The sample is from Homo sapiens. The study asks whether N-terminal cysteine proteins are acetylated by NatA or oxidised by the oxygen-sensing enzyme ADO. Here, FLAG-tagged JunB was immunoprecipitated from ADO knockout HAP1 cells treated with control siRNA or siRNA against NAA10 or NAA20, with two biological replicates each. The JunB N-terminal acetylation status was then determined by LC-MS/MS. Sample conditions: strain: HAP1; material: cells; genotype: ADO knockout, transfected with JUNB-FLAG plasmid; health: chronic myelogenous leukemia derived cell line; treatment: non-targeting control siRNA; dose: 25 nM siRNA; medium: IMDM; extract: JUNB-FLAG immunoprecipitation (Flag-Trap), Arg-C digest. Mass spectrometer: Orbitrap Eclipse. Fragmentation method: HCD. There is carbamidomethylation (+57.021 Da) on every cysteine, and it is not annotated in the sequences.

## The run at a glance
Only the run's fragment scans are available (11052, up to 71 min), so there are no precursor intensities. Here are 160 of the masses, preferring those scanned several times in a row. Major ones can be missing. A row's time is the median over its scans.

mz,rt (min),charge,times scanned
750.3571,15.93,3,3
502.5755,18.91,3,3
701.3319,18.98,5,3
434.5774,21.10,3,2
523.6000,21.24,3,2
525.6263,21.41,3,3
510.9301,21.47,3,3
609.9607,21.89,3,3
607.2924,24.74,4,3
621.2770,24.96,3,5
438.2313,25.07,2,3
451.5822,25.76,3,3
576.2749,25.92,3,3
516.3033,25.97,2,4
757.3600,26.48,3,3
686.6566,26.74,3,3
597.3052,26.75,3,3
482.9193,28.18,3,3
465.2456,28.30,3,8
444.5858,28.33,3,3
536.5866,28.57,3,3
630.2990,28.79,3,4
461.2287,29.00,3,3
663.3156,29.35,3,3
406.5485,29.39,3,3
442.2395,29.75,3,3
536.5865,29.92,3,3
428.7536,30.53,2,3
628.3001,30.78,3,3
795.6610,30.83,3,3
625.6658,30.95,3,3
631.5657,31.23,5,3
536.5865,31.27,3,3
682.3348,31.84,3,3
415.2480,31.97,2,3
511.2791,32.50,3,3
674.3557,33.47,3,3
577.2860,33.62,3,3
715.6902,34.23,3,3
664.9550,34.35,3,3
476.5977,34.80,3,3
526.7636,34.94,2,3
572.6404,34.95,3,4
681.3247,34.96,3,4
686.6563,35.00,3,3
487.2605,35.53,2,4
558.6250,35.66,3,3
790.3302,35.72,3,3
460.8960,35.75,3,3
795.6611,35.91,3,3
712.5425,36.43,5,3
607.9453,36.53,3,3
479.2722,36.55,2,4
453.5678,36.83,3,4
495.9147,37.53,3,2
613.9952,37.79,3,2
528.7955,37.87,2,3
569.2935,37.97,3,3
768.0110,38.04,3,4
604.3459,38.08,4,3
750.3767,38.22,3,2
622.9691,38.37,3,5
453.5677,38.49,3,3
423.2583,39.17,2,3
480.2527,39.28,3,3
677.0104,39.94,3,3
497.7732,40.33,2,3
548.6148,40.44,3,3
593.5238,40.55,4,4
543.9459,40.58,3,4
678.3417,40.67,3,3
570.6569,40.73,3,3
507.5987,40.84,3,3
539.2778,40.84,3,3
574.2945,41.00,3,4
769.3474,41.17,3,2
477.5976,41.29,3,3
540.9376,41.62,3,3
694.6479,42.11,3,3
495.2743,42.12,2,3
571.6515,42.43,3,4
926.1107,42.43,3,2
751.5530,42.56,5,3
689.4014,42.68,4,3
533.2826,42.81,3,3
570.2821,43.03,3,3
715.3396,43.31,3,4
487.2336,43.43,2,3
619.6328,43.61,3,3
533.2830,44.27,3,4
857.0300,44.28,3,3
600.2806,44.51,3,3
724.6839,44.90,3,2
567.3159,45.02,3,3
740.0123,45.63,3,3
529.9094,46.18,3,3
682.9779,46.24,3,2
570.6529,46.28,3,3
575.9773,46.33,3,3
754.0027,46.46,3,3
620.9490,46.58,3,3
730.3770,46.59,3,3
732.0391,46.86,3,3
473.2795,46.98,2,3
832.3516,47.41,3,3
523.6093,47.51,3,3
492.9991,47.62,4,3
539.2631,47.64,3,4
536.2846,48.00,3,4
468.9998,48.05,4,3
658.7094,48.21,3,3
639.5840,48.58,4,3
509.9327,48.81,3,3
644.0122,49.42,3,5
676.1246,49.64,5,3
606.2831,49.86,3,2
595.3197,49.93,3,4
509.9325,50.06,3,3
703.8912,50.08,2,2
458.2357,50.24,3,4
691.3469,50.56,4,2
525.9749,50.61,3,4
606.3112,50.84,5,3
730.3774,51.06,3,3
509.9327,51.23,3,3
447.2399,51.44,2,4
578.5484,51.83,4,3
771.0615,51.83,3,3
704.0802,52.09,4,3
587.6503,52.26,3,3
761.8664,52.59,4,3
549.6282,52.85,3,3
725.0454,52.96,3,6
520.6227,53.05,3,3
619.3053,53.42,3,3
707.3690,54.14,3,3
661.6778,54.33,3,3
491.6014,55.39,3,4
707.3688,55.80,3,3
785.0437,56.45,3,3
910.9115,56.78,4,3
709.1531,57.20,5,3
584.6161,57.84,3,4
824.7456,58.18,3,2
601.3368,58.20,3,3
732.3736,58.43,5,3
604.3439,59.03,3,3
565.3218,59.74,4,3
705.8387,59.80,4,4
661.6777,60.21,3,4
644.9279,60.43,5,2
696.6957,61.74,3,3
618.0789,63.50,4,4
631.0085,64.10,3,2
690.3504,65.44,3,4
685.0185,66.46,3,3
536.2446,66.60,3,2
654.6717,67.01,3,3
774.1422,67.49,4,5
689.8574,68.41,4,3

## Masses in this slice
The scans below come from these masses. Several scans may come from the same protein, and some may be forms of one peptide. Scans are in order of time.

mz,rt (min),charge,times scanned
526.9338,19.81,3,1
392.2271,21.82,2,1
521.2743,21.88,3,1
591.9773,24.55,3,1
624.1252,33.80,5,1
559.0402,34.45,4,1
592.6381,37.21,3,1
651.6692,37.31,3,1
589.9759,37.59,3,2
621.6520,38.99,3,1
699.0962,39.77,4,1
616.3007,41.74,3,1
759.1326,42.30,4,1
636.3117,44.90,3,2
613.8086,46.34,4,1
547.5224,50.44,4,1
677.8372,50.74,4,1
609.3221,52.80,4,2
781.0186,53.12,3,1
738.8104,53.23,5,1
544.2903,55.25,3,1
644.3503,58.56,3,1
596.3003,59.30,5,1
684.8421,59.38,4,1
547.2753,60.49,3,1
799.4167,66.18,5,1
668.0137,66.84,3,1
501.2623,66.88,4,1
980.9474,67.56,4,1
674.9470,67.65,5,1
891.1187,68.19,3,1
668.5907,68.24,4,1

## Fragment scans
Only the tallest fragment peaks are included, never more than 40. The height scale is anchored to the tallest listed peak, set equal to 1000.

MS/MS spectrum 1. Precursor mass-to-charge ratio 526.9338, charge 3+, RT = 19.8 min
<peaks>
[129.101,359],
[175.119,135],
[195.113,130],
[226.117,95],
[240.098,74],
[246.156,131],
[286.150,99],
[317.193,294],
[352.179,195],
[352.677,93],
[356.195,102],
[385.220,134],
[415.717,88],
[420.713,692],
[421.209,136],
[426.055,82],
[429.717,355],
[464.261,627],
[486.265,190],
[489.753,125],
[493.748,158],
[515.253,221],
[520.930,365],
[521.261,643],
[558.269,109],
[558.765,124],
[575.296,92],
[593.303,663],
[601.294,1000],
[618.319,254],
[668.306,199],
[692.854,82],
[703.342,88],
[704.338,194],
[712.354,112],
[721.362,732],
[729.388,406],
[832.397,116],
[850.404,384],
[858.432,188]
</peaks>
Fragment annotation: y1 (175.119) | y2 (246.156) | b2 (286.150) | y3 (317.193) | y6-H2O++ (352.179) | b6-H2O++ (356.195) | b3 (385.220) | b7-H2O++ (420.713) | b7-NH3++ (421.209) | b7++ (429.717) | y4 (464.261) | b4 (486.265) | y8++ (489.753) | b8++ (493.748) | p-H2O+++ (520.930) | p-NH3+++ (521.261) | b9++ (558.269) | y5-H2O (575.296) | y5 (593.303) | b5 (601.294) | y6-NH3 (704.338) | y6 (721.362) | b6 (729.388) | y7-H2O (832.397) | y7 (850.404) | b7 (858.432)
Peptide: REVTDKEQEFAAR
Confidence in the match: 99%
Protein: Band 4.1-like protein 3 (EPB41L3, Q9Y2J2)

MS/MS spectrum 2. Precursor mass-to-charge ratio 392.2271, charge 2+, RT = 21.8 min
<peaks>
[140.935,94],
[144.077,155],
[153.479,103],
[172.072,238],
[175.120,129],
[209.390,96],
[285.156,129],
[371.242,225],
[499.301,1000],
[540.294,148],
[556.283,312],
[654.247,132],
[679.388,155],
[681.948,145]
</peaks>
Fragment annotation: a2 (144.077) | b2 (172.072) | y1 (175.120) | b3 (285.156) | y3 (371.242) | y5 (499.301)
Peptide: NGLGAPVR
Confidence in the match: 95%
Protein: Pumilio homolog 1 (PUM1, Q14671)

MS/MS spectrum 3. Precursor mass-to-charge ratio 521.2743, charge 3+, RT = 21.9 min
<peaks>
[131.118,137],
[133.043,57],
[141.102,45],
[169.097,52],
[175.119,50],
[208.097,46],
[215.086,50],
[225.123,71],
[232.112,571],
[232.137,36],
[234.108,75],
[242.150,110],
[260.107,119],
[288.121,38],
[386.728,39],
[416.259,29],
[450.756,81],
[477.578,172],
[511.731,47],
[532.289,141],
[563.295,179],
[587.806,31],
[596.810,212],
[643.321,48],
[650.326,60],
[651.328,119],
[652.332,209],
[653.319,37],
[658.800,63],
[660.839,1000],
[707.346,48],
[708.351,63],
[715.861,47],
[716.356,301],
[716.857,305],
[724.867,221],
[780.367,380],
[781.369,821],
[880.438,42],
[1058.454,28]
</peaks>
Fragment annotation: y1 (175.119) | b2-NH3 (225.123) | b2 (242.150) | y6++ (386.728) | y3 (416.259) | y7++ (450.756) | y8++ (532.289) | y9-H2O++ (587.806) | y9++ (596.810) | y10-NH3++ (652.332) | y10++ (660.839) | y11-H2O++ (715.861) | y11-NH3++ (716.356) | y11-NH3++ M+1 (716.857) | y11++ (724.867)
Peptide: LQQEYQAREQLR
Confidence in the match: 99%
Protein: MIF4G domain-containing protein (MIF4GD, A9UHW6)

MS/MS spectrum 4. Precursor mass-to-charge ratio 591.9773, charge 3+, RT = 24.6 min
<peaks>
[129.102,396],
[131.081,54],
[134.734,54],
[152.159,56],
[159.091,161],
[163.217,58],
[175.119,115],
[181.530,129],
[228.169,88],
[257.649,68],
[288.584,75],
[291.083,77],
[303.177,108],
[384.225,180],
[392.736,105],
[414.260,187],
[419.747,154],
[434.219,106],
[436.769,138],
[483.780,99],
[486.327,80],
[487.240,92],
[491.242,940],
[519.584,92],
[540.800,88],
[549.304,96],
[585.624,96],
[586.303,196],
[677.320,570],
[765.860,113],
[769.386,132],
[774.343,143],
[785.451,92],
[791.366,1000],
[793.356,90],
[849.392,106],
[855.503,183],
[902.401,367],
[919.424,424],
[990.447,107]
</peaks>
Fragment annotation: Imm-W (159.091) | y1 (175.119) | b2 (228.169) | y2 (303.177) | b7-NH3++ (384.225) | b7++ (392.736) | b8-NH3++ (419.747) | y3 (434.219) | b9-NH3++ (483.780) | y4 (491.242) | b10-NH3++ (540.800) | b10++ (549.304) | p-NH3+++ (586.303) | y5 (677.320) | y6-NH3 (774.343) | y6 (791.366) | b8 (855.503) | y7-NH3 (902.401) | y7 (919.424) | y8 (990.447)
Peptide: KVKLSNNAQNWGMQR
Confidence in the match: 99%
Protein: Bifunctional 3'-phosphoadenosine 5'-phosphosulfate synthase 1 (PAPSS1, O43252)

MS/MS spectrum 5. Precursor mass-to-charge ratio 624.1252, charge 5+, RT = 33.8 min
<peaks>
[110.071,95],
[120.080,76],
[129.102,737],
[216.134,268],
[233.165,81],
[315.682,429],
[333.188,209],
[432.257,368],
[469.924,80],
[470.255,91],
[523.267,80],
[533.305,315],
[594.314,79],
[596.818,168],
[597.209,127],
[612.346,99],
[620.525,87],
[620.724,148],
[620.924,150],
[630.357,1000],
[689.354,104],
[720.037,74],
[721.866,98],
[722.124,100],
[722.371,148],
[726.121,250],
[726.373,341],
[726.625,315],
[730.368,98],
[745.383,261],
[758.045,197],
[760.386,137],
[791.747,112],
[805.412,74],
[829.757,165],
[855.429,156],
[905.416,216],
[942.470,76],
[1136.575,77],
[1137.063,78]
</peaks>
Fragment annotation: Imm-H (110.071) | Imm-F (120.080) | b2 (216.134) | y6++ (315.682) | y3 (333.188) | y4 (432.257) | b13+++ (469.924) | b13+++ M+1 (470.255) | y5 (533.305) | y6-H2O (612.346) | p-H2O^5 (620.525) | p-NH3^5 (620.724) | p-NH3^5 M+1 (620.924) | y6 (630.357) | y13-NH3++ (721.866) | y13-NH3++ M+1 (722.371) | y7 (745.383) | b22+++ (829.757) | y15++ (855.429) | y8 (905.416)
Peptide: SKFLQVHASSGHKYSLKEALCDPTVASR
Confidence in the match: 90%
Protein: Protein pelota homolog (PELO, Q9BRX2)

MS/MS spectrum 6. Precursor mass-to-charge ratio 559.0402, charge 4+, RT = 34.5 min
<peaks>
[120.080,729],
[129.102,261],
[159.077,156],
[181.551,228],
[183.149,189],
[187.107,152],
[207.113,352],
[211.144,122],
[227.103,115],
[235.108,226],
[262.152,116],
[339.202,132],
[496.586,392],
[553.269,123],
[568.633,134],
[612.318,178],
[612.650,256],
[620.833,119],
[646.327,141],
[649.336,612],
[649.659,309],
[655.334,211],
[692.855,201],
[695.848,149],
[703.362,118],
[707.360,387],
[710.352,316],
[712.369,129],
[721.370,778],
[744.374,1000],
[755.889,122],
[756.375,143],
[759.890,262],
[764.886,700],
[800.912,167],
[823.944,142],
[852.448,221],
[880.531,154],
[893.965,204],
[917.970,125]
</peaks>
Fragment annotation: y14+++ (568.633) | y15+++ (612.318) | y15+++ M+1 (612.650) | y10++ (646.327) | y16+++ (655.334) | y18+++ (707.360) | y11++ (710.352) | y12++ (759.890) | y13++ (823.944) | y14++ (852.448) | y15++ (917.970)
Peptide: LGVEMGKVQVYQEPNRETR
Confidence in the match: 90%
Protein: Phosphoribosyl pyrophosphate synthase-associated protein 2 (PRPSAP2, O60256)

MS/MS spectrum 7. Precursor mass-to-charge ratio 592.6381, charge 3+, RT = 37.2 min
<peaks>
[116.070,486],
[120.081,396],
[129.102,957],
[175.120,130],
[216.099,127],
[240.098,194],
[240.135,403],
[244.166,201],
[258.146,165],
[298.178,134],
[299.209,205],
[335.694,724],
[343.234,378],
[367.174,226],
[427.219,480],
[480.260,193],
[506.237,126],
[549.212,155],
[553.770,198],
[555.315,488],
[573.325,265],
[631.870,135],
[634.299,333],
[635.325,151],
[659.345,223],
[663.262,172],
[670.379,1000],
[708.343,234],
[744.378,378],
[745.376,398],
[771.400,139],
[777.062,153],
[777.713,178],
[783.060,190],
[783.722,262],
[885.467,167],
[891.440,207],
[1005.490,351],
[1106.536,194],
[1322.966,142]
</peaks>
Fragment annotation: y1 (116.070) | Imm-F (120.081) | internal NT (216.099) | internal EK-H2O (240.135) | y2 (244.166) | internal EK (258.146) | internal LPS (298.178) | y6++ (335.694) | b3 (343.234) | internal PSIE (427.219) | internal PSGCF (549.212) | b10++ (553.770) | y5-H2O (555.315) | y5 (573.325) | internal PSGCFN (663.262) | y6 (670.379) | y13-H2O++ (708.343) | b7 (744.378) | y8 (885.467) | b8 (891.440) | b9 (1005.490) | b10 (1106.536)
Peptide: KTLPSGCFNTPSIEKP
Confidence in the match: 99%
Protein: Laminin subunit gamma-1 (LAMC1, P11047)

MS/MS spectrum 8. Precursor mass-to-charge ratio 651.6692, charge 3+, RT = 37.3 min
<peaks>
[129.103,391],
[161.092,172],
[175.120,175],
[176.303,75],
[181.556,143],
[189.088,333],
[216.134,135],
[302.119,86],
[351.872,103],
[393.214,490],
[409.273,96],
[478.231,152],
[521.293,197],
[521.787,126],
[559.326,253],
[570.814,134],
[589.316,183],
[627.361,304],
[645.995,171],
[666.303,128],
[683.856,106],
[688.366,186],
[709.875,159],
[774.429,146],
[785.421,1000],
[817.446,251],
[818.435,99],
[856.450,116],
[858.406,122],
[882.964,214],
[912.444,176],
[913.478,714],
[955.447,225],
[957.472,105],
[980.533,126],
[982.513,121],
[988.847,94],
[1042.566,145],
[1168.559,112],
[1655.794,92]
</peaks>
Fragment annotation: a2 (161.092) | y1 (175.120) | b2 (189.088) | internal SK (216.134) | b3-H2O (302.119) | y7++ (393.214) | y10++ (521.293) | y5 (559.326) | p-NH3+++ (645.995) | b6 (666.303) | y6 (688.366) | y13++ (709.875) | y7 (785.421) | y15++ (817.446) | y8 (856.450) | y16++ (882.964) | b8 (912.444) | y9 (913.478)
Peptide: TSMSKMFVKGAPEGVIDR
Confidence in the match: 99%
Protein: Sarcoplasmic/endoplasmic reticulum calcium ATPase 2 (ATP2A2, P16615)

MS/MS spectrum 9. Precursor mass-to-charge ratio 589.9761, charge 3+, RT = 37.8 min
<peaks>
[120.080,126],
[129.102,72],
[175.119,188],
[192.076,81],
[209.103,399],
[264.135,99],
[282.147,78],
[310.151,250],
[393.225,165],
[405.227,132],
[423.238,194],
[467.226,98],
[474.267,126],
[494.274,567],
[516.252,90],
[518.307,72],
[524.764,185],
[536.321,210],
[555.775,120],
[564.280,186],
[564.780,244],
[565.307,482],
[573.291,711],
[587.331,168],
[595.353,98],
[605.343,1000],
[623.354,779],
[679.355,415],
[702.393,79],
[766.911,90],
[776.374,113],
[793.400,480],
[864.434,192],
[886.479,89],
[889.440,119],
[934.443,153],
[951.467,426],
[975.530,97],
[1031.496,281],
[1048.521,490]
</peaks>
Fragment annotation: Imm-F (120.080) | y1 (175.119) | b2 (209.103) | internal SPP-H2O (264.135) | internal SPP (282.147) | b3 (310.151) | y3 (393.225) | b4-H2O (405.227) | b4 (423.238) | internal PPSAN (467.226) | y4 (494.274) | y10-NH3++ (516.252) | b5-H2O (518.307) | y10++ (524.764) | b5 (536.321) | y11-H2O++ (564.280) | y11-NH3++ (564.780) | y5 (565.307) | y11++ (573.291) | b6-H2O (605.343) | b6 (623.354) | y6 (679.355) | b7-H2O (702.393) | y7-NH3 (776.374) | y7 (793.400) | y8 (864.434) | b9-H2O (886.479) | y9-NH3 (934.443) | y9 (951.467) | b10 (975.530) | y10-NH3 (1031.496) | y10 (1048.521)
Peptide: AHTLLSPPSANNATFAR
Confidence in the match: 99%
Protein: DNA polymerase delta subunit 2 (POLD2, P49005)

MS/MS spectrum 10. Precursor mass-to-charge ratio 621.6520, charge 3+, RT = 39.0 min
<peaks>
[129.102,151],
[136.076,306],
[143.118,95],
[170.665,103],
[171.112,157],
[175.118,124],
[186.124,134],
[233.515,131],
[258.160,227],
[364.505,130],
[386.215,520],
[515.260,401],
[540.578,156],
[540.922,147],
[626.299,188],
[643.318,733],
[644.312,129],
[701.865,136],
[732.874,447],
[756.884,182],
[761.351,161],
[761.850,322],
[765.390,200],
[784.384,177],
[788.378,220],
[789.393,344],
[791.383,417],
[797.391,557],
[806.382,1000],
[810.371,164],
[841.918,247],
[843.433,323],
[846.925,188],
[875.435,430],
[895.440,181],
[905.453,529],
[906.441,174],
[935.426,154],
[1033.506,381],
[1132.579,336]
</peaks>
Fragment annotation: Imm-Y (136.076) | a2 (143.118) | b2 (171.112) | y1 (175.118) | internal GK (186.124) | y3 (386.215) | y4 (515.260) | y5-NH3 (626.299) | y5 (643.318) | y12++ (732.874) | y13-CH4SO++ (765.390) | y6-H2O (788.378) | y13++ (797.391) | y6 (806.382) | y15-CH4SO++ (843.433) | y14++ (846.925) | y15++ (875.435) | y7 (905.453) | y8 (1033.506) | y9 (1132.579)
Peptide: LGVEM(ox)GKVQVYQEPNR
Confidence in the match: 99%
Protein: Phosphoribosyl pyrophosphate synthase-associated protein 2 (PRPSAP2, O60256)

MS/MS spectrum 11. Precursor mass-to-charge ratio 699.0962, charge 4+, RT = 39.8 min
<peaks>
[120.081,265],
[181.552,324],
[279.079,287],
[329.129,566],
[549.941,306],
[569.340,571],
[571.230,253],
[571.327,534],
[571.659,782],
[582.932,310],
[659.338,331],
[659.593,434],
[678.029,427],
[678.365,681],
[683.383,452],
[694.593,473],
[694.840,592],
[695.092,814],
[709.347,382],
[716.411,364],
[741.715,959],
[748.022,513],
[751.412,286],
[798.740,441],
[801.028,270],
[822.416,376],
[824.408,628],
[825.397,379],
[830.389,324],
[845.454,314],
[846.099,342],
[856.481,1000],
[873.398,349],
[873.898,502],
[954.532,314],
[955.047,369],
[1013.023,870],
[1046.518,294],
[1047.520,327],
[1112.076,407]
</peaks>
Fragment annotation: Imm-F (120.081) | b3 (329.129) | b6 (571.230) | p-H2O++++ (694.593) | p-NH3++++ (694.840) | p-NH3++++ M+1 (695.092) | y19+++ (741.715) | y21+++ (798.740) | y22+++ (822.416) | y7 (830.389) | y23+++ (846.099) | y17++ (1013.023) | y19++ (1112.076)
Peptide: CPAAGNPTPTIRWLKDGQAFHGENR
Confidence in the match: 90%
Protein: Fibroblast growth factor receptor 4 (FGFR4, P22455)

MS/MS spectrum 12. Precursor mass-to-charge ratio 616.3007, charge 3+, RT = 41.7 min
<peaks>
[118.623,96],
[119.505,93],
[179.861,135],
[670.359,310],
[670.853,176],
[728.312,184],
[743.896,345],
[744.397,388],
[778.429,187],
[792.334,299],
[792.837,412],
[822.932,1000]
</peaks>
Fragment annotation: y12++ (670.359) | y13++ (743.896) | y13++ M+1 (744.397) | y15++ (822.932)
Peptide: (ac)-CSAFHRAESGTELLAR
Confidence in the match: 60%
Protein: DNA repair protein XRCC2 (XRCC2, O43543), if the peptide is right

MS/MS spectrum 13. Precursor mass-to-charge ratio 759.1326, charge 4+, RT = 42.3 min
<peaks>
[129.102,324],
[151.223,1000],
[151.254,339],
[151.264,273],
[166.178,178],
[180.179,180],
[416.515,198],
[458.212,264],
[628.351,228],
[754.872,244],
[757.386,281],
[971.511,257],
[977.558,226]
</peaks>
Fragment annotation: y5 (628.351) | p-NH3++++ (754.872) | y6 (757.386) | y8 (971.511)
Peptide: VKGTNIQENEYVKMGAYHTIELEPNR
Confidence in the match: 60%
Protein: Protein pelota homolog (PELO, Q9BRX2), if the peptide is right

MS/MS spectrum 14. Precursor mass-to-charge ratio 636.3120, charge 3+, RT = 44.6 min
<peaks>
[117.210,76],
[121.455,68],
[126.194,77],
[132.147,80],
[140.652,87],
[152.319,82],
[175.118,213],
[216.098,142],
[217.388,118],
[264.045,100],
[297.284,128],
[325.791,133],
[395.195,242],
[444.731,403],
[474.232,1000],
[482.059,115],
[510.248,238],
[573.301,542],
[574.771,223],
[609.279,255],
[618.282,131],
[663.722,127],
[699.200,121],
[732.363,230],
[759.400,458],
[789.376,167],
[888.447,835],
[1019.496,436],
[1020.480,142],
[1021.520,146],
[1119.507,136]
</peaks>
Fragment annotation: y1 (175.118) | b6++ (395.195) | b7++ (444.731) | y4 (474.232) | b8++ (510.248) | y5 (573.301) | b9++ (574.771) | b10-H2O++ (609.279) | b10++ (618.282) | y7 (759.400) | b6 (789.376) | b7 (888.447) | b8 (1019.496)
Peptide: HQHWSLVMESVVPSDR
Confidence in the match: 99%
Protein: Fibroblast growth factor receptor 4 (FGFR4, P22455)

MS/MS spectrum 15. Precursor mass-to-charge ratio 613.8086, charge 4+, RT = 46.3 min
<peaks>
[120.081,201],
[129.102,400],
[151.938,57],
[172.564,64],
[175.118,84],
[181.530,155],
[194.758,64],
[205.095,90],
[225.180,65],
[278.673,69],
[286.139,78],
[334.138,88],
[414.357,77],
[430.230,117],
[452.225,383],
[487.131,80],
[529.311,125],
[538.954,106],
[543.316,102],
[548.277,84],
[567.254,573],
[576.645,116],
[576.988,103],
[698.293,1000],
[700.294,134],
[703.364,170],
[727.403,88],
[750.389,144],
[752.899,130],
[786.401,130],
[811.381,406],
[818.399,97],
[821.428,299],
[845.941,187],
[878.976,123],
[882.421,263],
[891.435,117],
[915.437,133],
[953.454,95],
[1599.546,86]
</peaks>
Fragment annotation: y1 (175.118) | b4 (430.230) | y3 (452.225) | b5 (543.316) | y4 (567.254) | y5 (698.293) | b13++ (750.389) | b7 (786.401) | y6 (811.381) | b15++ (821.428) | y7 (882.421) | b8 (915.437) | y8 (953.454)
Peptide: KVSDLENEAKKQEAAIMDYNR
Confidence in the match: 99%
Protein: Laminin subunit gamma-1 (LAMC1, P11047)

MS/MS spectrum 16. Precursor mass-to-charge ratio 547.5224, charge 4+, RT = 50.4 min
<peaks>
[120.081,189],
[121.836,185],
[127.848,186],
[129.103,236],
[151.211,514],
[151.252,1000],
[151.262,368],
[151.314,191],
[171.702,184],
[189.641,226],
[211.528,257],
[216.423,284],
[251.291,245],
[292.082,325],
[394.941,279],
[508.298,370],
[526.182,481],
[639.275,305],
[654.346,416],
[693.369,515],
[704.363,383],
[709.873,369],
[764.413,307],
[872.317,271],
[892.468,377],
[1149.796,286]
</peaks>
Fragment annotation: Imm-F (120.081) | b2 (292.082) | y4 (508.298) | b4 (526.182) | b5 (639.275) | y12++ (654.346) | y6 (693.369) | y13-NH3++ (709.873) | y7 (764.413) | y8 (892.468)
Peptide: MCYAIIQAESKQAGQSVFR
Confidence in the match: 90%
Protein: MIF4G domain-containing protein (MIF4GD, A9UHW6)

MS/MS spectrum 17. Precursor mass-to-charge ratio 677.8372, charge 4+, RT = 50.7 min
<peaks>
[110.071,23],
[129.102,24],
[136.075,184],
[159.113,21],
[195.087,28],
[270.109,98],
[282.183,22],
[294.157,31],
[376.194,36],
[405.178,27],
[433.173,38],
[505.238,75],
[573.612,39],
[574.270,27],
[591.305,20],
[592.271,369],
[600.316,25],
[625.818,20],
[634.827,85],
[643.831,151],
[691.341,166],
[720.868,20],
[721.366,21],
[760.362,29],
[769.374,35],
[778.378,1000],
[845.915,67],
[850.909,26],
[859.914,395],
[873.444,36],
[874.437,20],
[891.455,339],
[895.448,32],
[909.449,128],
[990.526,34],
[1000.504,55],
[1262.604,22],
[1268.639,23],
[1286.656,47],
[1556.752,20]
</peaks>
Fragment annotation: Imm-H (110.071) | Imm-Y (136.075) | b2 (195.087) | internal PGD (270.109) | b3 (294.157) | y3 (376.194) | internal PGDY (433.173) | y4 (505.238) | b16+++ (573.612) | b11-H2O++ (591.305) | y5 (592.271) | b11++ (600.316) | b12-H2O++ (634.827) | b12++ (643.831) | y6 (691.341) | b14++ (720.868) | b14++ M+1 (721.366) | y7-H2O (760.362) | b15-H2O++ (769.374) | y7 (778.378) | b16-H2O++ (850.909) | b16++ (859.914) | y8-H2O (873.444) | y8-NH3 (874.437) | y8 (891.455) | b17++ (909.449) | y9 (990.526) | b19-H2O++ (1000.504) | b12-H2O (1268.639) | b12 (1286.656)
Peptide: HGVFLVRDSSTSPGDYVLSVSENSR
Confidence in the match: 99%
Protein: Adapter molecule crk (CRK, P46108)

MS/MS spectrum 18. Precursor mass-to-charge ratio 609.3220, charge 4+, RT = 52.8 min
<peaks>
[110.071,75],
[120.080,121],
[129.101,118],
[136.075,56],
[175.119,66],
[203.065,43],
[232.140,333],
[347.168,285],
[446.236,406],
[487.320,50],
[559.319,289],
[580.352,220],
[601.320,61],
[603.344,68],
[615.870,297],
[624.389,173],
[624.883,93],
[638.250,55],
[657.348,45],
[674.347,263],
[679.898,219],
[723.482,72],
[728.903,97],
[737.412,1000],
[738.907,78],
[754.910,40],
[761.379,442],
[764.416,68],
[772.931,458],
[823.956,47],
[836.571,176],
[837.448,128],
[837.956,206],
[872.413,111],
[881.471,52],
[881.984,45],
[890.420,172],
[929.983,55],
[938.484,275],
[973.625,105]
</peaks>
Fragment annotation: Imm-H (110.071) | y1 (175.119) | internal SD (203.065) | y2 (232.140) | y3 (347.168) | y4 (446.236) | b9++ (487.320) | y5 (559.319) | b11++ (580.352) | b12++ (615.870) | y6 (674.347) | b13++ (679.898) | b7 (723.482) | b14-NH3++ (728.903) | b14++ (737.412) | y7 (761.379) | b15-NH3++ (764.416) | b15++ (772.931) | b8 (836.571) | b16++ (837.448) | b16++ M+1 (837.956) | y8-H2O (872.413) | y8 (890.420) | b18++ (938.484) | b9 (973.625)
Peptide: LRLGIAVIHGEAQDAESDLVDGR
Confidence in the match: 99%
Protein: Phosphoribosyl pyrophosphate synthase-associated protein 2 (PRPSAP2, O60256)

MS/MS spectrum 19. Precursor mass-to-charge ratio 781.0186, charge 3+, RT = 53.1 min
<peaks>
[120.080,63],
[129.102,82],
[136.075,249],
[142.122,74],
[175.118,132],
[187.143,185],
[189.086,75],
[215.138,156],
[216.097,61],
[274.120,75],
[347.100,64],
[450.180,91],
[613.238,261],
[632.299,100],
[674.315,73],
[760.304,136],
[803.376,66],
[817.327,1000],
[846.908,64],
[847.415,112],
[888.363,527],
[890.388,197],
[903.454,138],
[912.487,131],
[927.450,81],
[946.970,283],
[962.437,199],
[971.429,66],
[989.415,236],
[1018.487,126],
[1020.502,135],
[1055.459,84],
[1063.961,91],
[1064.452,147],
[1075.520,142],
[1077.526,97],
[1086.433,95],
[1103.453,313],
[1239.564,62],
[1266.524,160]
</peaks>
Fragment annotation: Imm-F (120.080) | Imm-Y (136.075) | y1 (175.118) | a2 (187.143) | b2 (215.138) | internal NT (216.097) | internal CL (274.120) | internal GEC (347.100) | y3 (450.180) | y4 (613.238) | b6 (674.315) | y5 (760.304) | y6 (817.327) | y7 (888.363) | b8 (962.437) | y8 (989.415) | y17++ (1063.961) | b9 (1075.520) | y9-NH3 (1086.433) | y9 (1103.453) | y10 (1266.524)
Peptide: LTGECLKCIYNTAGFYCDR
Confidence in the match: 99%
Protein: Laminin subunit gamma-1 (LAMC1, P11047)

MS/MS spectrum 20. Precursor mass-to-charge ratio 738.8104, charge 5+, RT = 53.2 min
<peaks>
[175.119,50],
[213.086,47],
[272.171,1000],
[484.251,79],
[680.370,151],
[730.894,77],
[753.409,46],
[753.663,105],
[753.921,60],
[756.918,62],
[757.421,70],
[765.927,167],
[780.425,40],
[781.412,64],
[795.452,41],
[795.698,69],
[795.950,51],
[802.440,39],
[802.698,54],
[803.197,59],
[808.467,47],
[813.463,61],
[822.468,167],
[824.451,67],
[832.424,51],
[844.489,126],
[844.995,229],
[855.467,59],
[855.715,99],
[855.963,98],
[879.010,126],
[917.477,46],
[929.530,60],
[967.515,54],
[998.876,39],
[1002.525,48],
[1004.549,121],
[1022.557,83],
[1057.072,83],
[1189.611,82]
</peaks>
Fragment annotation: y1 (175.119) | internal DP (213.086) | y2 (272.171) | y4 (484.251) | y6 (680.370) | y13++ (730.894) | b14-H2O++ (756.918) | b14-H2O++ M+1 (757.421) | b14++ (765.927) | y14++ (780.425) | b15-H2O++ (813.463) | b15++ (822.468) | b16++ (879.010) | b17++ (929.530) | b19++ (1022.557) | b20-H2O++ (1057.072)
Peptide: LTSIKSTTLRVDQSILTGESVSVIKHTDPVPDPR
Confidence in the match: 90%
Protein: Sarcoplasmic/endoplasmic reticulum calcium ATPase 2 (ATP2A2, P16615)

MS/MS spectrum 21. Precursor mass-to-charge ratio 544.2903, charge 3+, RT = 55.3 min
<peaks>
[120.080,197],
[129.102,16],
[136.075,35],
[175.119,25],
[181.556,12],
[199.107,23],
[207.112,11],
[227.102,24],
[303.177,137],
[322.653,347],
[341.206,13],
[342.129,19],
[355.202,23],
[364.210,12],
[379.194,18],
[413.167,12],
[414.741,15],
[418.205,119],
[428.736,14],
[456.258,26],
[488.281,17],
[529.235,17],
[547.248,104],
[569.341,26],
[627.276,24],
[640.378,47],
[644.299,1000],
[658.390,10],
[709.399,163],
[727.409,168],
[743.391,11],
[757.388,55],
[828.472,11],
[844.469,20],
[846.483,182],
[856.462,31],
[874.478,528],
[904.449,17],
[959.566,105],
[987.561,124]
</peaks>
Fragment annotation: Imm-F (120.080) | y1 (175.119) | internal PE-CO (199.107) | internal PE (227.102) | y3 (303.177) | y6++ (322.653) | internal PED (342.129) | b7-H2O++ (355.202) | b7++ (364.210) | y7++ (379.194) | internal PEDA (413.167) | y4 (418.205) | b8-H2O++ (428.736) | b4 (456.258) | y5-H2O (529.235) | y5 (547.248) | b5 (569.341) | y6-NH3 (627.276) | b6 (640.378) | y6 (644.299) | b7-H2O (709.399) | b7 (727.409) | y7 (757.388) | a8 (846.483) | b8-H2O (856.462) | b8 (874.478) | y8 (904.449) | a9 (959.566) | b9 (987.561)
Peptide: GRLEIASFLPEDAGR
Confidence in the match: 99%
Protein: Fibroblast growth factor receptor 4 (FGFR4, P22455)

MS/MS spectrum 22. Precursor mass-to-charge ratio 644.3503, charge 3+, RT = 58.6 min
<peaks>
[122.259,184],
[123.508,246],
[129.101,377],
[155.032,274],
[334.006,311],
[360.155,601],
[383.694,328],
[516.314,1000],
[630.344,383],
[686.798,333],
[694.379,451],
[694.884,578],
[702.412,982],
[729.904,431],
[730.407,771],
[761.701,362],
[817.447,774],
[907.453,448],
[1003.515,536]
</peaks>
Fragment annotation: b3 (360.155) | y4 (516.314) | y10++ (630.344) | y11++ (694.379) | y11++ M+1 (694.884) | y6 (702.412) | y12++ (729.904) | y7 (817.447) | y8 (1003.515)
Peptide: (pyro)-QFTLAKKQWDSVVLER
Confidence in the match: 99%
Protein: Protein pelota homolog (PELO, Q9BRX2)

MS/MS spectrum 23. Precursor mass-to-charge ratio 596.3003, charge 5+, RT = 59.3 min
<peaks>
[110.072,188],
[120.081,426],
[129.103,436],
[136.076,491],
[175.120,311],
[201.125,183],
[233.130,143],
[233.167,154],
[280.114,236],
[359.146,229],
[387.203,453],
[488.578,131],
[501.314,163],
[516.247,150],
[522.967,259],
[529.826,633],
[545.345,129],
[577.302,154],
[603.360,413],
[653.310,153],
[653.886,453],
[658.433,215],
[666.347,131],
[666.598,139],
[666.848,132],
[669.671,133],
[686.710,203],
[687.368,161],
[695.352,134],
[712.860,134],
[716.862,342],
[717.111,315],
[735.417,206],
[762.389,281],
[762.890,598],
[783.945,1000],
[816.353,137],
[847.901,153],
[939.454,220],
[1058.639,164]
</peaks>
Fragment annotation: Imm-H (110.072) | Imm-F (120.081) | Imm-Y (136.076) | y1 (175.120) | b2 (201.125) | y3 (387.203) | y11+++ (488.578) | y4 (516.247) | y9++ (577.302) | y5 (653.310) | b7 (687.368) | b19+++ (695.352) | y15++ (939.454)
Peptide: LSDTKAAGEVKALDDFYKMLQHEPDR
Confidence in the match: 90%
Protein: Protein pelota homolog (PELO, Q9BRX2)

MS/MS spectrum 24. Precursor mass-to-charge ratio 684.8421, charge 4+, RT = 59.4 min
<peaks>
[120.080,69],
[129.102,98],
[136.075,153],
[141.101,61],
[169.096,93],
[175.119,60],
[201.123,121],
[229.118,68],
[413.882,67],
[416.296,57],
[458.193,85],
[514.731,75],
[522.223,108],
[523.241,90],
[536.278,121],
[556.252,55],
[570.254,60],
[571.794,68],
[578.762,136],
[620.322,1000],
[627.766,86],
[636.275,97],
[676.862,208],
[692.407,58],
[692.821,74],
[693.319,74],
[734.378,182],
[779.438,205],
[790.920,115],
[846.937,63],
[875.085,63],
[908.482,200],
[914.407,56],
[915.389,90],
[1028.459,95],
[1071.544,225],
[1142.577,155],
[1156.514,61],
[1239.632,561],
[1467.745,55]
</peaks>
Fragment annotation: Imm-F (120.080) | Imm-Y (136.075) | internal PA-CO (141.101) | internal PA (169.096) | y1 (175.119) | internal LD-CO (201.123) | internal LD (229.118) | y10+++ (413.882) | y3 (416.296) | b9++ (514.731) | y8++ (536.278) | b10-NH3++ (570.254) | y9++ (571.794) | b10++ (578.762) | y10++ (620.322) | y11++ (676.862) | y5 (692.407) | b12++ (692.821) | b12++ M+1 (693.319) | y12++ (734.378) | y6 (779.438) | y13++ (790.920) | y22+++ (875.085) | y7 (908.482) | b9 (1028.459) | y8 (1071.544) | y9 (1142.577) | b10 (1156.514) | y10 (1239.632) | y12 (1467.745)
Peptide: LPSAHTCFNQLDLPAYESFEKLR
Confidence in the match: 98%
Protein: E3 ubiquitin-protein ligase HUWE1 (HUWE1, Q7Z6Z7)

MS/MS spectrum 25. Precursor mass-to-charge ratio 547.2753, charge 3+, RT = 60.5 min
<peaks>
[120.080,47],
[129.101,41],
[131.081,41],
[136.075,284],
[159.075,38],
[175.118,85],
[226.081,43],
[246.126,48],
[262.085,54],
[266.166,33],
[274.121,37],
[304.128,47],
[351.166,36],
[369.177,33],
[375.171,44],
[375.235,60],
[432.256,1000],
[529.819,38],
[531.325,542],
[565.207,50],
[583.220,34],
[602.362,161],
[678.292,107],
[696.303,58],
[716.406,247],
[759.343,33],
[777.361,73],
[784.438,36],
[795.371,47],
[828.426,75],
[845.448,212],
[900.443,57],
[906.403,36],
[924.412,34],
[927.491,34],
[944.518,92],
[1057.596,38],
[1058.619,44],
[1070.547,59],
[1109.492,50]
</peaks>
Fragment annotation: a2 (131.081) | Imm-Y (136.075) | b2 (159.075) | y1 (175.118) | internal CL-CO (246.126) | internal TC (262.085) | y5++ (266.166) | internal CL (274.121) | b3-H2O (304.128) | internal TCL (375.171) | y3 (375.235) | y4 (432.256) | y5 (531.325) | b5-H2O (565.207) | b5 (583.220) | y6 (602.362) | b6-H2O (678.292) | b6 (696.303) | y7 (716.406) | b7-H2O (777.361) | b7 (795.371) | y8-NH3 (828.426) | y8 (845.448) | b8-H2O (906.403) | b8 (924.412) | y9-NH3 (927.491) | y9 (944.518) | y10 (1057.596) | b10 (1109.492)
Peptide: GTYTCLVENAVGSIR
Confidence in the match: 99%
Protein: Fibroblast growth factor receptor 4 (FGFR4, P22455)

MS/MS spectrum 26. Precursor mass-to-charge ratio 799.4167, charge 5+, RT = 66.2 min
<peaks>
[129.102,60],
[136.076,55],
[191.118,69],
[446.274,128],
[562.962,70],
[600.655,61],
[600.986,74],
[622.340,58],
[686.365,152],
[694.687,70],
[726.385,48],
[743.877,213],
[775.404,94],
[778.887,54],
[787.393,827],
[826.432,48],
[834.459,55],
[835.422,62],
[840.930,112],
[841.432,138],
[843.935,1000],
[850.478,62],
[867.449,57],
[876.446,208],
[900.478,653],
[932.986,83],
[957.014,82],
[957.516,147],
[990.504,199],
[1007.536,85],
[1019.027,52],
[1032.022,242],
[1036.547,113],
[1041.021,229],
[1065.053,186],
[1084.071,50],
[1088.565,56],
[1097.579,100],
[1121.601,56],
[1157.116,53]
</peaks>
Fragment annotation: Imm-Y (136.076) | a2 (191.118) | y4 (446.274) | y14+++ (562.962) | y15+++ (600.655) | y15+++ M+1 (600.986) | y11++ (686.365) | y12++ (743.877) | b14++ (775.404) | y13-NH3++ (778.887) | y13++ (787.393) | y7 (826.432) | y14-NH3++ (835.422) | b15++ (840.930) | b15++ M+1 (841.432) | y14++ (843.935) | b16-H2O++ (867.449) | b16++ (876.446) | y15++ (900.478) | b17++ (932.986) | y16++ (957.014) | y16++ M+1 (957.516) | b18++ (990.504) | y17++ (1007.536) | b19-H2O++ (1032.022) | b9 (1036.547) | b19++ (1041.021) | y18++ (1065.053) | b20-H2O++ (1088.565) | b20++ (1097.579) | y19++ (1121.601) | y20++ (1157.116)
Peptide: AFYGLKQVEKANEAMAIDTLLISDELFRHQDVATR
Confidence in the match: 90%
Protein: Protein pelota homolog (PELO, Q9BRX2)

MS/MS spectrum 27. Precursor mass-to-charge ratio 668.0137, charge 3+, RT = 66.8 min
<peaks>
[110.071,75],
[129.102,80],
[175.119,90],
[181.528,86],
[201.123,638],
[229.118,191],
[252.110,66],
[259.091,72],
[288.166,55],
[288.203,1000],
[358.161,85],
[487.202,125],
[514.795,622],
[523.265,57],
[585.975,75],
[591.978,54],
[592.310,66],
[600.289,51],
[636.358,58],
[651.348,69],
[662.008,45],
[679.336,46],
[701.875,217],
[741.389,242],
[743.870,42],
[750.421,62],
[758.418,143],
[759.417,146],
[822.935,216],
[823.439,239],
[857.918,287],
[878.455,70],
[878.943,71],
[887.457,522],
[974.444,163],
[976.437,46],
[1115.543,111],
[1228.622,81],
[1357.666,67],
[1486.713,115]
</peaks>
Fragment annotation: y1 (175.119) | a2 (201.123) | b2 (229.118) | internal EE (259.091) | y2 (288.203) | b3 (358.161) | b4 (487.202) | y8++ (514.795) | y14+++ (591.978) | y14+++ M+1 (592.310) | b5 (600.289) | y10++ (636.358) | p-H2O+++ (662.008) | b11++ (679.336) | y11++ (701.875) | y6-H2O (741.389) | y12++ (758.418) | y13++ (822.935) | y13++ M+1 (823.439) | b14++ (857.918) | y14-H2O++ (878.455) | y14-NH3++ (878.943) | y14++ (887.457) | b8 (974.444) | b11 (1357.666)
Peptide: DIEEIMKDIRNLEDIR
Confidence in the match: 99%
Protein: Laminin subunit gamma-1 (LAMC1, P11047)

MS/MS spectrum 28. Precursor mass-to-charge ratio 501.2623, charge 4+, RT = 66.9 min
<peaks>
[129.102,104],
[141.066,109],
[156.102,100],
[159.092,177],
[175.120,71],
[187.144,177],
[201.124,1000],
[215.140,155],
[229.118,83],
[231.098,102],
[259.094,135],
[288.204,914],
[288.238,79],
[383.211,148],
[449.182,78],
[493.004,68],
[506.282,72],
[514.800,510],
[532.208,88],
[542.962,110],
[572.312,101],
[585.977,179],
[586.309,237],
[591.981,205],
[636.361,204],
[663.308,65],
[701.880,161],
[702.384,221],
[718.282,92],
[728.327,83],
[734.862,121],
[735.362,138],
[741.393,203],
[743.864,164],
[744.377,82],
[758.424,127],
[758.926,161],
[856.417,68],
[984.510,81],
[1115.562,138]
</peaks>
The same neutral mass as scan 27, in a different charge state and at about the same time. Shared peaks include that scan's b2, y1, y2, y8++, y10++, y11++, y12++ and y14+++.
Fragment annotation: y1 (175.120) | a2 (201.124) | b2 (229.118) | internal EE-CO (231.098) | internal EE (259.094) | y2 (288.204) | y8-NH3++ (506.282) | y8++ (514.800) | y9++ (572.312) | y14+++ (591.981) | y10++ (636.361) | y11++ (701.880) | y11++ M+1 (702.384) | y6-H2O (741.393) | y12++ (758.424) | y12++ M+1 (758.926)
Peptide: DIEEIMKDIRNLEDIR
Confidence in the match: 99%
Protein: Laminin subunit gamma-1 (LAMC1, P11047)

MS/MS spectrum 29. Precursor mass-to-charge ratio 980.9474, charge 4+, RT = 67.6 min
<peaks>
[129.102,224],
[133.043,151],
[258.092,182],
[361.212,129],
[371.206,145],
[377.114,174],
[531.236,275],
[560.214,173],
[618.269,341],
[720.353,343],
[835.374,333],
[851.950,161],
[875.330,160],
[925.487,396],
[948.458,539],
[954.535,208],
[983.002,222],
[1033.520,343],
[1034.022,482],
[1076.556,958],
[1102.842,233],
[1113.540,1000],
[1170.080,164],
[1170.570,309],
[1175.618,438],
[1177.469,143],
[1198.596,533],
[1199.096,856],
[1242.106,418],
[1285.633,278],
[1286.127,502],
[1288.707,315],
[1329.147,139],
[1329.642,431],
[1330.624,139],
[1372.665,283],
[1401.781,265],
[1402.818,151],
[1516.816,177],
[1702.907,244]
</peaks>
Fragment annotation: Imm-C(cam) (133.043) | internal PC (258.092) | b4 (371.206) | internal CTD (377.114) | b5 (531.236) | internal PCSSQ (560.214) | b6 (618.269) | y6 (720.353) | y7 (835.374) | y14++ (851.950) | y15++ (925.487) | y8 (948.458) | y16++ (983.002) | y17++ (1033.520) | y17++ M+1 (1034.022) | y9 (1076.556) | y18++ (1113.540) | y19++ (1170.080) | y10 (1175.618) | b11 (1177.469) | y20++ (1198.596) | y20++ M+1 (1199.096) | y21++ (1242.106) | y22++ (1285.633) | y22++ M+1 (1286.127) | y11 (1288.707) | y23++ (1329.147) | y24++ (1372.665) | y12 (1401.781) | y13 (1516.816) | y14 (1702.907)
Peptide: GNKACSPCSSQSSSSGICTDFWDLLVKLDNMNVSR
Confidence in the match: 99%
Protein: E3 ubiquitin-protein ligase HUWE1 (HUWE1, Q7Z6Z7)

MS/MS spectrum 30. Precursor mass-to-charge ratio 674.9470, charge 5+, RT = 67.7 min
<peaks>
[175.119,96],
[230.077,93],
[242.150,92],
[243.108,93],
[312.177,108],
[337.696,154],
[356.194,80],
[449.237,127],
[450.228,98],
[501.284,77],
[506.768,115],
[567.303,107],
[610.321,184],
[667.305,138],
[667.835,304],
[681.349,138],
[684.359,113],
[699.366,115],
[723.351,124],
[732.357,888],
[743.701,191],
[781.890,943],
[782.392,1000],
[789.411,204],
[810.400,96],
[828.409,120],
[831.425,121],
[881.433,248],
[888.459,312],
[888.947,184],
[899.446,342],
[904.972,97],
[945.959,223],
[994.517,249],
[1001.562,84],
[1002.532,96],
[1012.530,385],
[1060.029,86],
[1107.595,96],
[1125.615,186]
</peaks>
Fragment annotation: y1 (175.119) | internal DN (230.077) | internal IQ (242.150) | internal QN (243.108) | y2 (312.177) | y5++ (337.696) | internal IQN (356.194) | y3 (449.237) | b8++ (450.228) | y8++ (501.284) | b9++ (506.768) | y10++ (610.321) | y11++ (667.835) | b6-H2O (681.349) | b12++ (684.359) | b6 (699.366) | y12-H2O++ (723.351) | y12++ (732.357) | y13++ (781.890) | y13++ M+1 (782.392) | y6 (789.411) | b7-H2O (810.400) | b7 (828.409) | y14++ (831.425) | b8-H2O (881.433) | b8 (899.446) | b16++ (904.972) | y16++ (945.959) | b9-H2O (994.517) | y8 (1001.562) | b9 (1012.530) | b10-H2O (1107.595) | b10 (1125.615)
Peptide: EAQKELEALIQNLDNVVEDSMLVDPKHHR
Confidence in the match: 99%
Protein: Vigilin (HDLBP, Q00341)

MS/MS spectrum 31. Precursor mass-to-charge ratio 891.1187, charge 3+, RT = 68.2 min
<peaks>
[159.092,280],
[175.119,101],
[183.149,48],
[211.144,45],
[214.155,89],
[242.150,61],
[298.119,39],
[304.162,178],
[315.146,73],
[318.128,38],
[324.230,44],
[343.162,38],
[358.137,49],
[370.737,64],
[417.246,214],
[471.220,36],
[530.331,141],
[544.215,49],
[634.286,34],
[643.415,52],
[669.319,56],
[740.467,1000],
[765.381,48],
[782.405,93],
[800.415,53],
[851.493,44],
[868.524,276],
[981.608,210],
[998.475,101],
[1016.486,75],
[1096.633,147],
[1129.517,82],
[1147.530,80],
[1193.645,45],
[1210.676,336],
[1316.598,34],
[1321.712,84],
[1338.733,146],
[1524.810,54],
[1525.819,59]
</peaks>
Fragment annotation: Imm-W (159.092) | y1 (175.119) | internal PL-CO (183.149) | internal PL (211.144) | a2 (214.155) | b2 (242.150) | y2 (304.162) | internal WQ (315.146) | internal MW (318.128) | internal PLL (324.230) | internal NDL (343.162) | internal QND (358.137) | y6++ (370.737) | y3 (417.246) | internal QNDL (471.220) | y4 (530.331) | internal WQND (544.215) | y5 (643.415) | b7-H2O (669.319) | y6 (740.467) | b8-H2O (782.405) | b8 (800.415) | y7-NH3 (851.493) | y7 (868.524) | y8 (981.608) | b10-H2O (998.475) | b10 (1016.486) | y9 (1096.633) | b11-H2O (1129.517) | b11 (1147.530) | y10-NH3 (1193.645) | y10 (1210.676) | b12-NH3 (1316.598) | y11-NH3 (1321.712) | y11 (1338.733) | y12 (1524.810) | y12 M+1 (1525.819)
Peptide: QIAEGTSISEMWQNDLQPLLIER
Confidence in the match: 99%
Protein: Glutaminyl-peptide cyclotransferase (QPCT, Q16769)

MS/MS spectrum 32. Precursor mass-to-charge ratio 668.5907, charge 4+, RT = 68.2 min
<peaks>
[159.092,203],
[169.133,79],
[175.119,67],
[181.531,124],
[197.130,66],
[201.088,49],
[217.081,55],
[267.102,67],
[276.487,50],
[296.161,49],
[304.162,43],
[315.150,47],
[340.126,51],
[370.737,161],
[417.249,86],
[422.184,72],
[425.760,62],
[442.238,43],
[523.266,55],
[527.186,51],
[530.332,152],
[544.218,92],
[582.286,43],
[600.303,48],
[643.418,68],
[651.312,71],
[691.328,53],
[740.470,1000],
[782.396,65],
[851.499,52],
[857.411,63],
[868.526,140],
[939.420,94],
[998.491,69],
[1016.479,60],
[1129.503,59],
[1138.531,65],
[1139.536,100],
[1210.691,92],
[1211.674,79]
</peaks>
The same neutral mass as scan 31, at another charge and at about the same time. Shared peaks include scan 31's y2, y3, y4, y5, y6, y6++, y7 and y10.
Fragment annotation: Imm-W (159.092) | y1 (175.119) | internal AE (201.088) | internal SE (217.081) | b3-NH3 (296.161) | y2 (304.162) | y6++ (370.737) | y3 (417.249) | y7-H2O++ (425.760) | b4 (442.238) | y4 (530.332) | internal WQND (544.218) | b6-H2O (582.286) | b6 (600.303) | y5 (643.418) | y6 (740.470) | b8-H2O (782.396) | y7-NH3 (851.499) | y7 (868.526) | b10-H2O (998.491) | b10 (1016.479) | y10 (1210.691)
Peptide: QIAEGTSISEMWQNDLQPLLIER
Confidence in the match: 99%
Protein: Glutaminyl-peptide cyclotransferase (QPCT, Q16769)

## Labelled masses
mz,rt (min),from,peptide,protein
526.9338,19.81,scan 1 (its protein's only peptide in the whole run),REVTDKEQEFAAR,EPB41L3 (rests on one peptide)
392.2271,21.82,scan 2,NGLGAPVR,PUM1
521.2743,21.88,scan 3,LQQEYQAREQLR,MIF4GD
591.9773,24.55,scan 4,KVKLSNNAQNWGMQR,PAPSS1
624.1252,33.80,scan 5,SKFLQVHASSGHKYSLKEALCDPTVASR,PELO
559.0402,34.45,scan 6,LGVEMGKVQVYQEPNRETR,PRPSAP2
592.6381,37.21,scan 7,KTLPSGCFNTPSIEKP,LAMC1
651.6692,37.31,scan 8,TSMSKMFVKGAPEGVIDR,ATP2A2
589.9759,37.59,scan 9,AHTLLSPPSANNATFAR,POLD2
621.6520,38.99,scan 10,LGVEM(ox)GKVQVYQEPNR,PRPSAP2
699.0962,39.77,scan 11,CPAAGNPTPTIRWLKDGQAFHGENR,FGFR4
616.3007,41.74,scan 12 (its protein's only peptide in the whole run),(ac)-CSAFHRAESGTELLAR (uncertain),"XRCC2, if the peptide is right (rests on one peptide)"
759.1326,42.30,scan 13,VKGTNIQENEYVKMGAYHTIELEPNR (uncertain),"PELO, if the peptide is right"
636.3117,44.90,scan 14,HQHWSLVMESVVPSDR,FGFR4
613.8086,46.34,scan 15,KVSDLENEAKKQEAAIMDYNR,LAMC1
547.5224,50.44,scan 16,MCYAIIQAESKQAGQSVFR,MIF4GD
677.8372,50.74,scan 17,HGVFLVRDSSTSPGDYVLSVSENSR,CRK
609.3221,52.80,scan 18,LRLGIAVIHGEAQDAESDLVDGR,PRPSAP2
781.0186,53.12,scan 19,LTGECLKCIYNTAGFYCDR,LAMC1
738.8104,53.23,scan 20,LTSIKSTTLRVDQSILTGESVSVIKHTDPVPDPR,ATP2A2
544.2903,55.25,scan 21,GRLEIASFLPEDAGR,FGFR4
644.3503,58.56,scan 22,(pyro)-QFTLAKKQWDSVVLER,PELO
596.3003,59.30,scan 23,LSDTKAAGEVKALDDFYKMLQHEPDR,PELO
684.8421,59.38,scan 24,LPSAHTCFNQLDLPAYESFEKLR,HUWE1
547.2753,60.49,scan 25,GTYTCLVENAVGSIR,FGFR4
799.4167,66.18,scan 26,AFYGLKQVEKANEAMAIDTLLISDELFRHQDVATR,PELO
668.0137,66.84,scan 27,DIEEIMKDIRNLEDIR,LAMC1
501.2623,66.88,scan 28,DIEEIMKDIRNLEDIR,LAMC1
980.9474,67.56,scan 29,GNKACSPCSSQSSSSGICTDFWDLLVKLDNMNVSR,HUWE1
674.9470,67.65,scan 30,EAQKELEALIQNLDNVVEDSMLVDPKHHR,HDLBP
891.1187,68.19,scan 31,QIAEGTSISEMWQNDLQPLLIER,QPCT
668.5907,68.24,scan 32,QIAEGTSISEMWQNDLQPLLIER,QPCT

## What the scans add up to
- Scans 3 and 16: 2 peptides of MIF4G domain-containing protein (MIF4GD, A9UHW6). These scans cover residues 58-76 and 83-94 of its 222 residues.
- Scans 5, 22, 23 and 26: 4 peptides of Protein pelota homolog (PELO, Q9BRX2). These scans cover residues 109-124 and 238-326 of its 385 residues. Scan 13 may belong here too.
- Scans 6, 10 and 18: 3 peptides of Phosphoribosyl pyrophosphate synthase-associated protein 2 (PRPSAP2, O60256). These scans cover residues 42-60 and 203-225 of its 369 residues.
- Scans 7, 15, 19, 27 and 28: 4 peptides of Laminin subunit gamma-1 (LAMC1, P11047). These scans cover residues 845-863 and 1557-1609 of its 1609 residues.
- Scans 8 and 20: 2 peptides of Sarcoplasmic/endoplasmic reticulum calcium ATPase 2 (ATP2A2, P16615). These scans cover residues 165-198 and 506-523 of its 1042 residues.
- Scans 11, 14, 21 and 25: 4 peptides of Fibroblast growth factor receptor 4 (FGFR4, P22455). These scans cover residues 84-98, 172-196 and 204-234 of its 802 residues.
- Scans 24 and 29: 2 peptides of E3 ubiquitin-protein ligase HUWE1 (HUWE1, Q7Z6Z7). These scans cover residues 3368-3402 and 4335-4357 of its 4374 residues.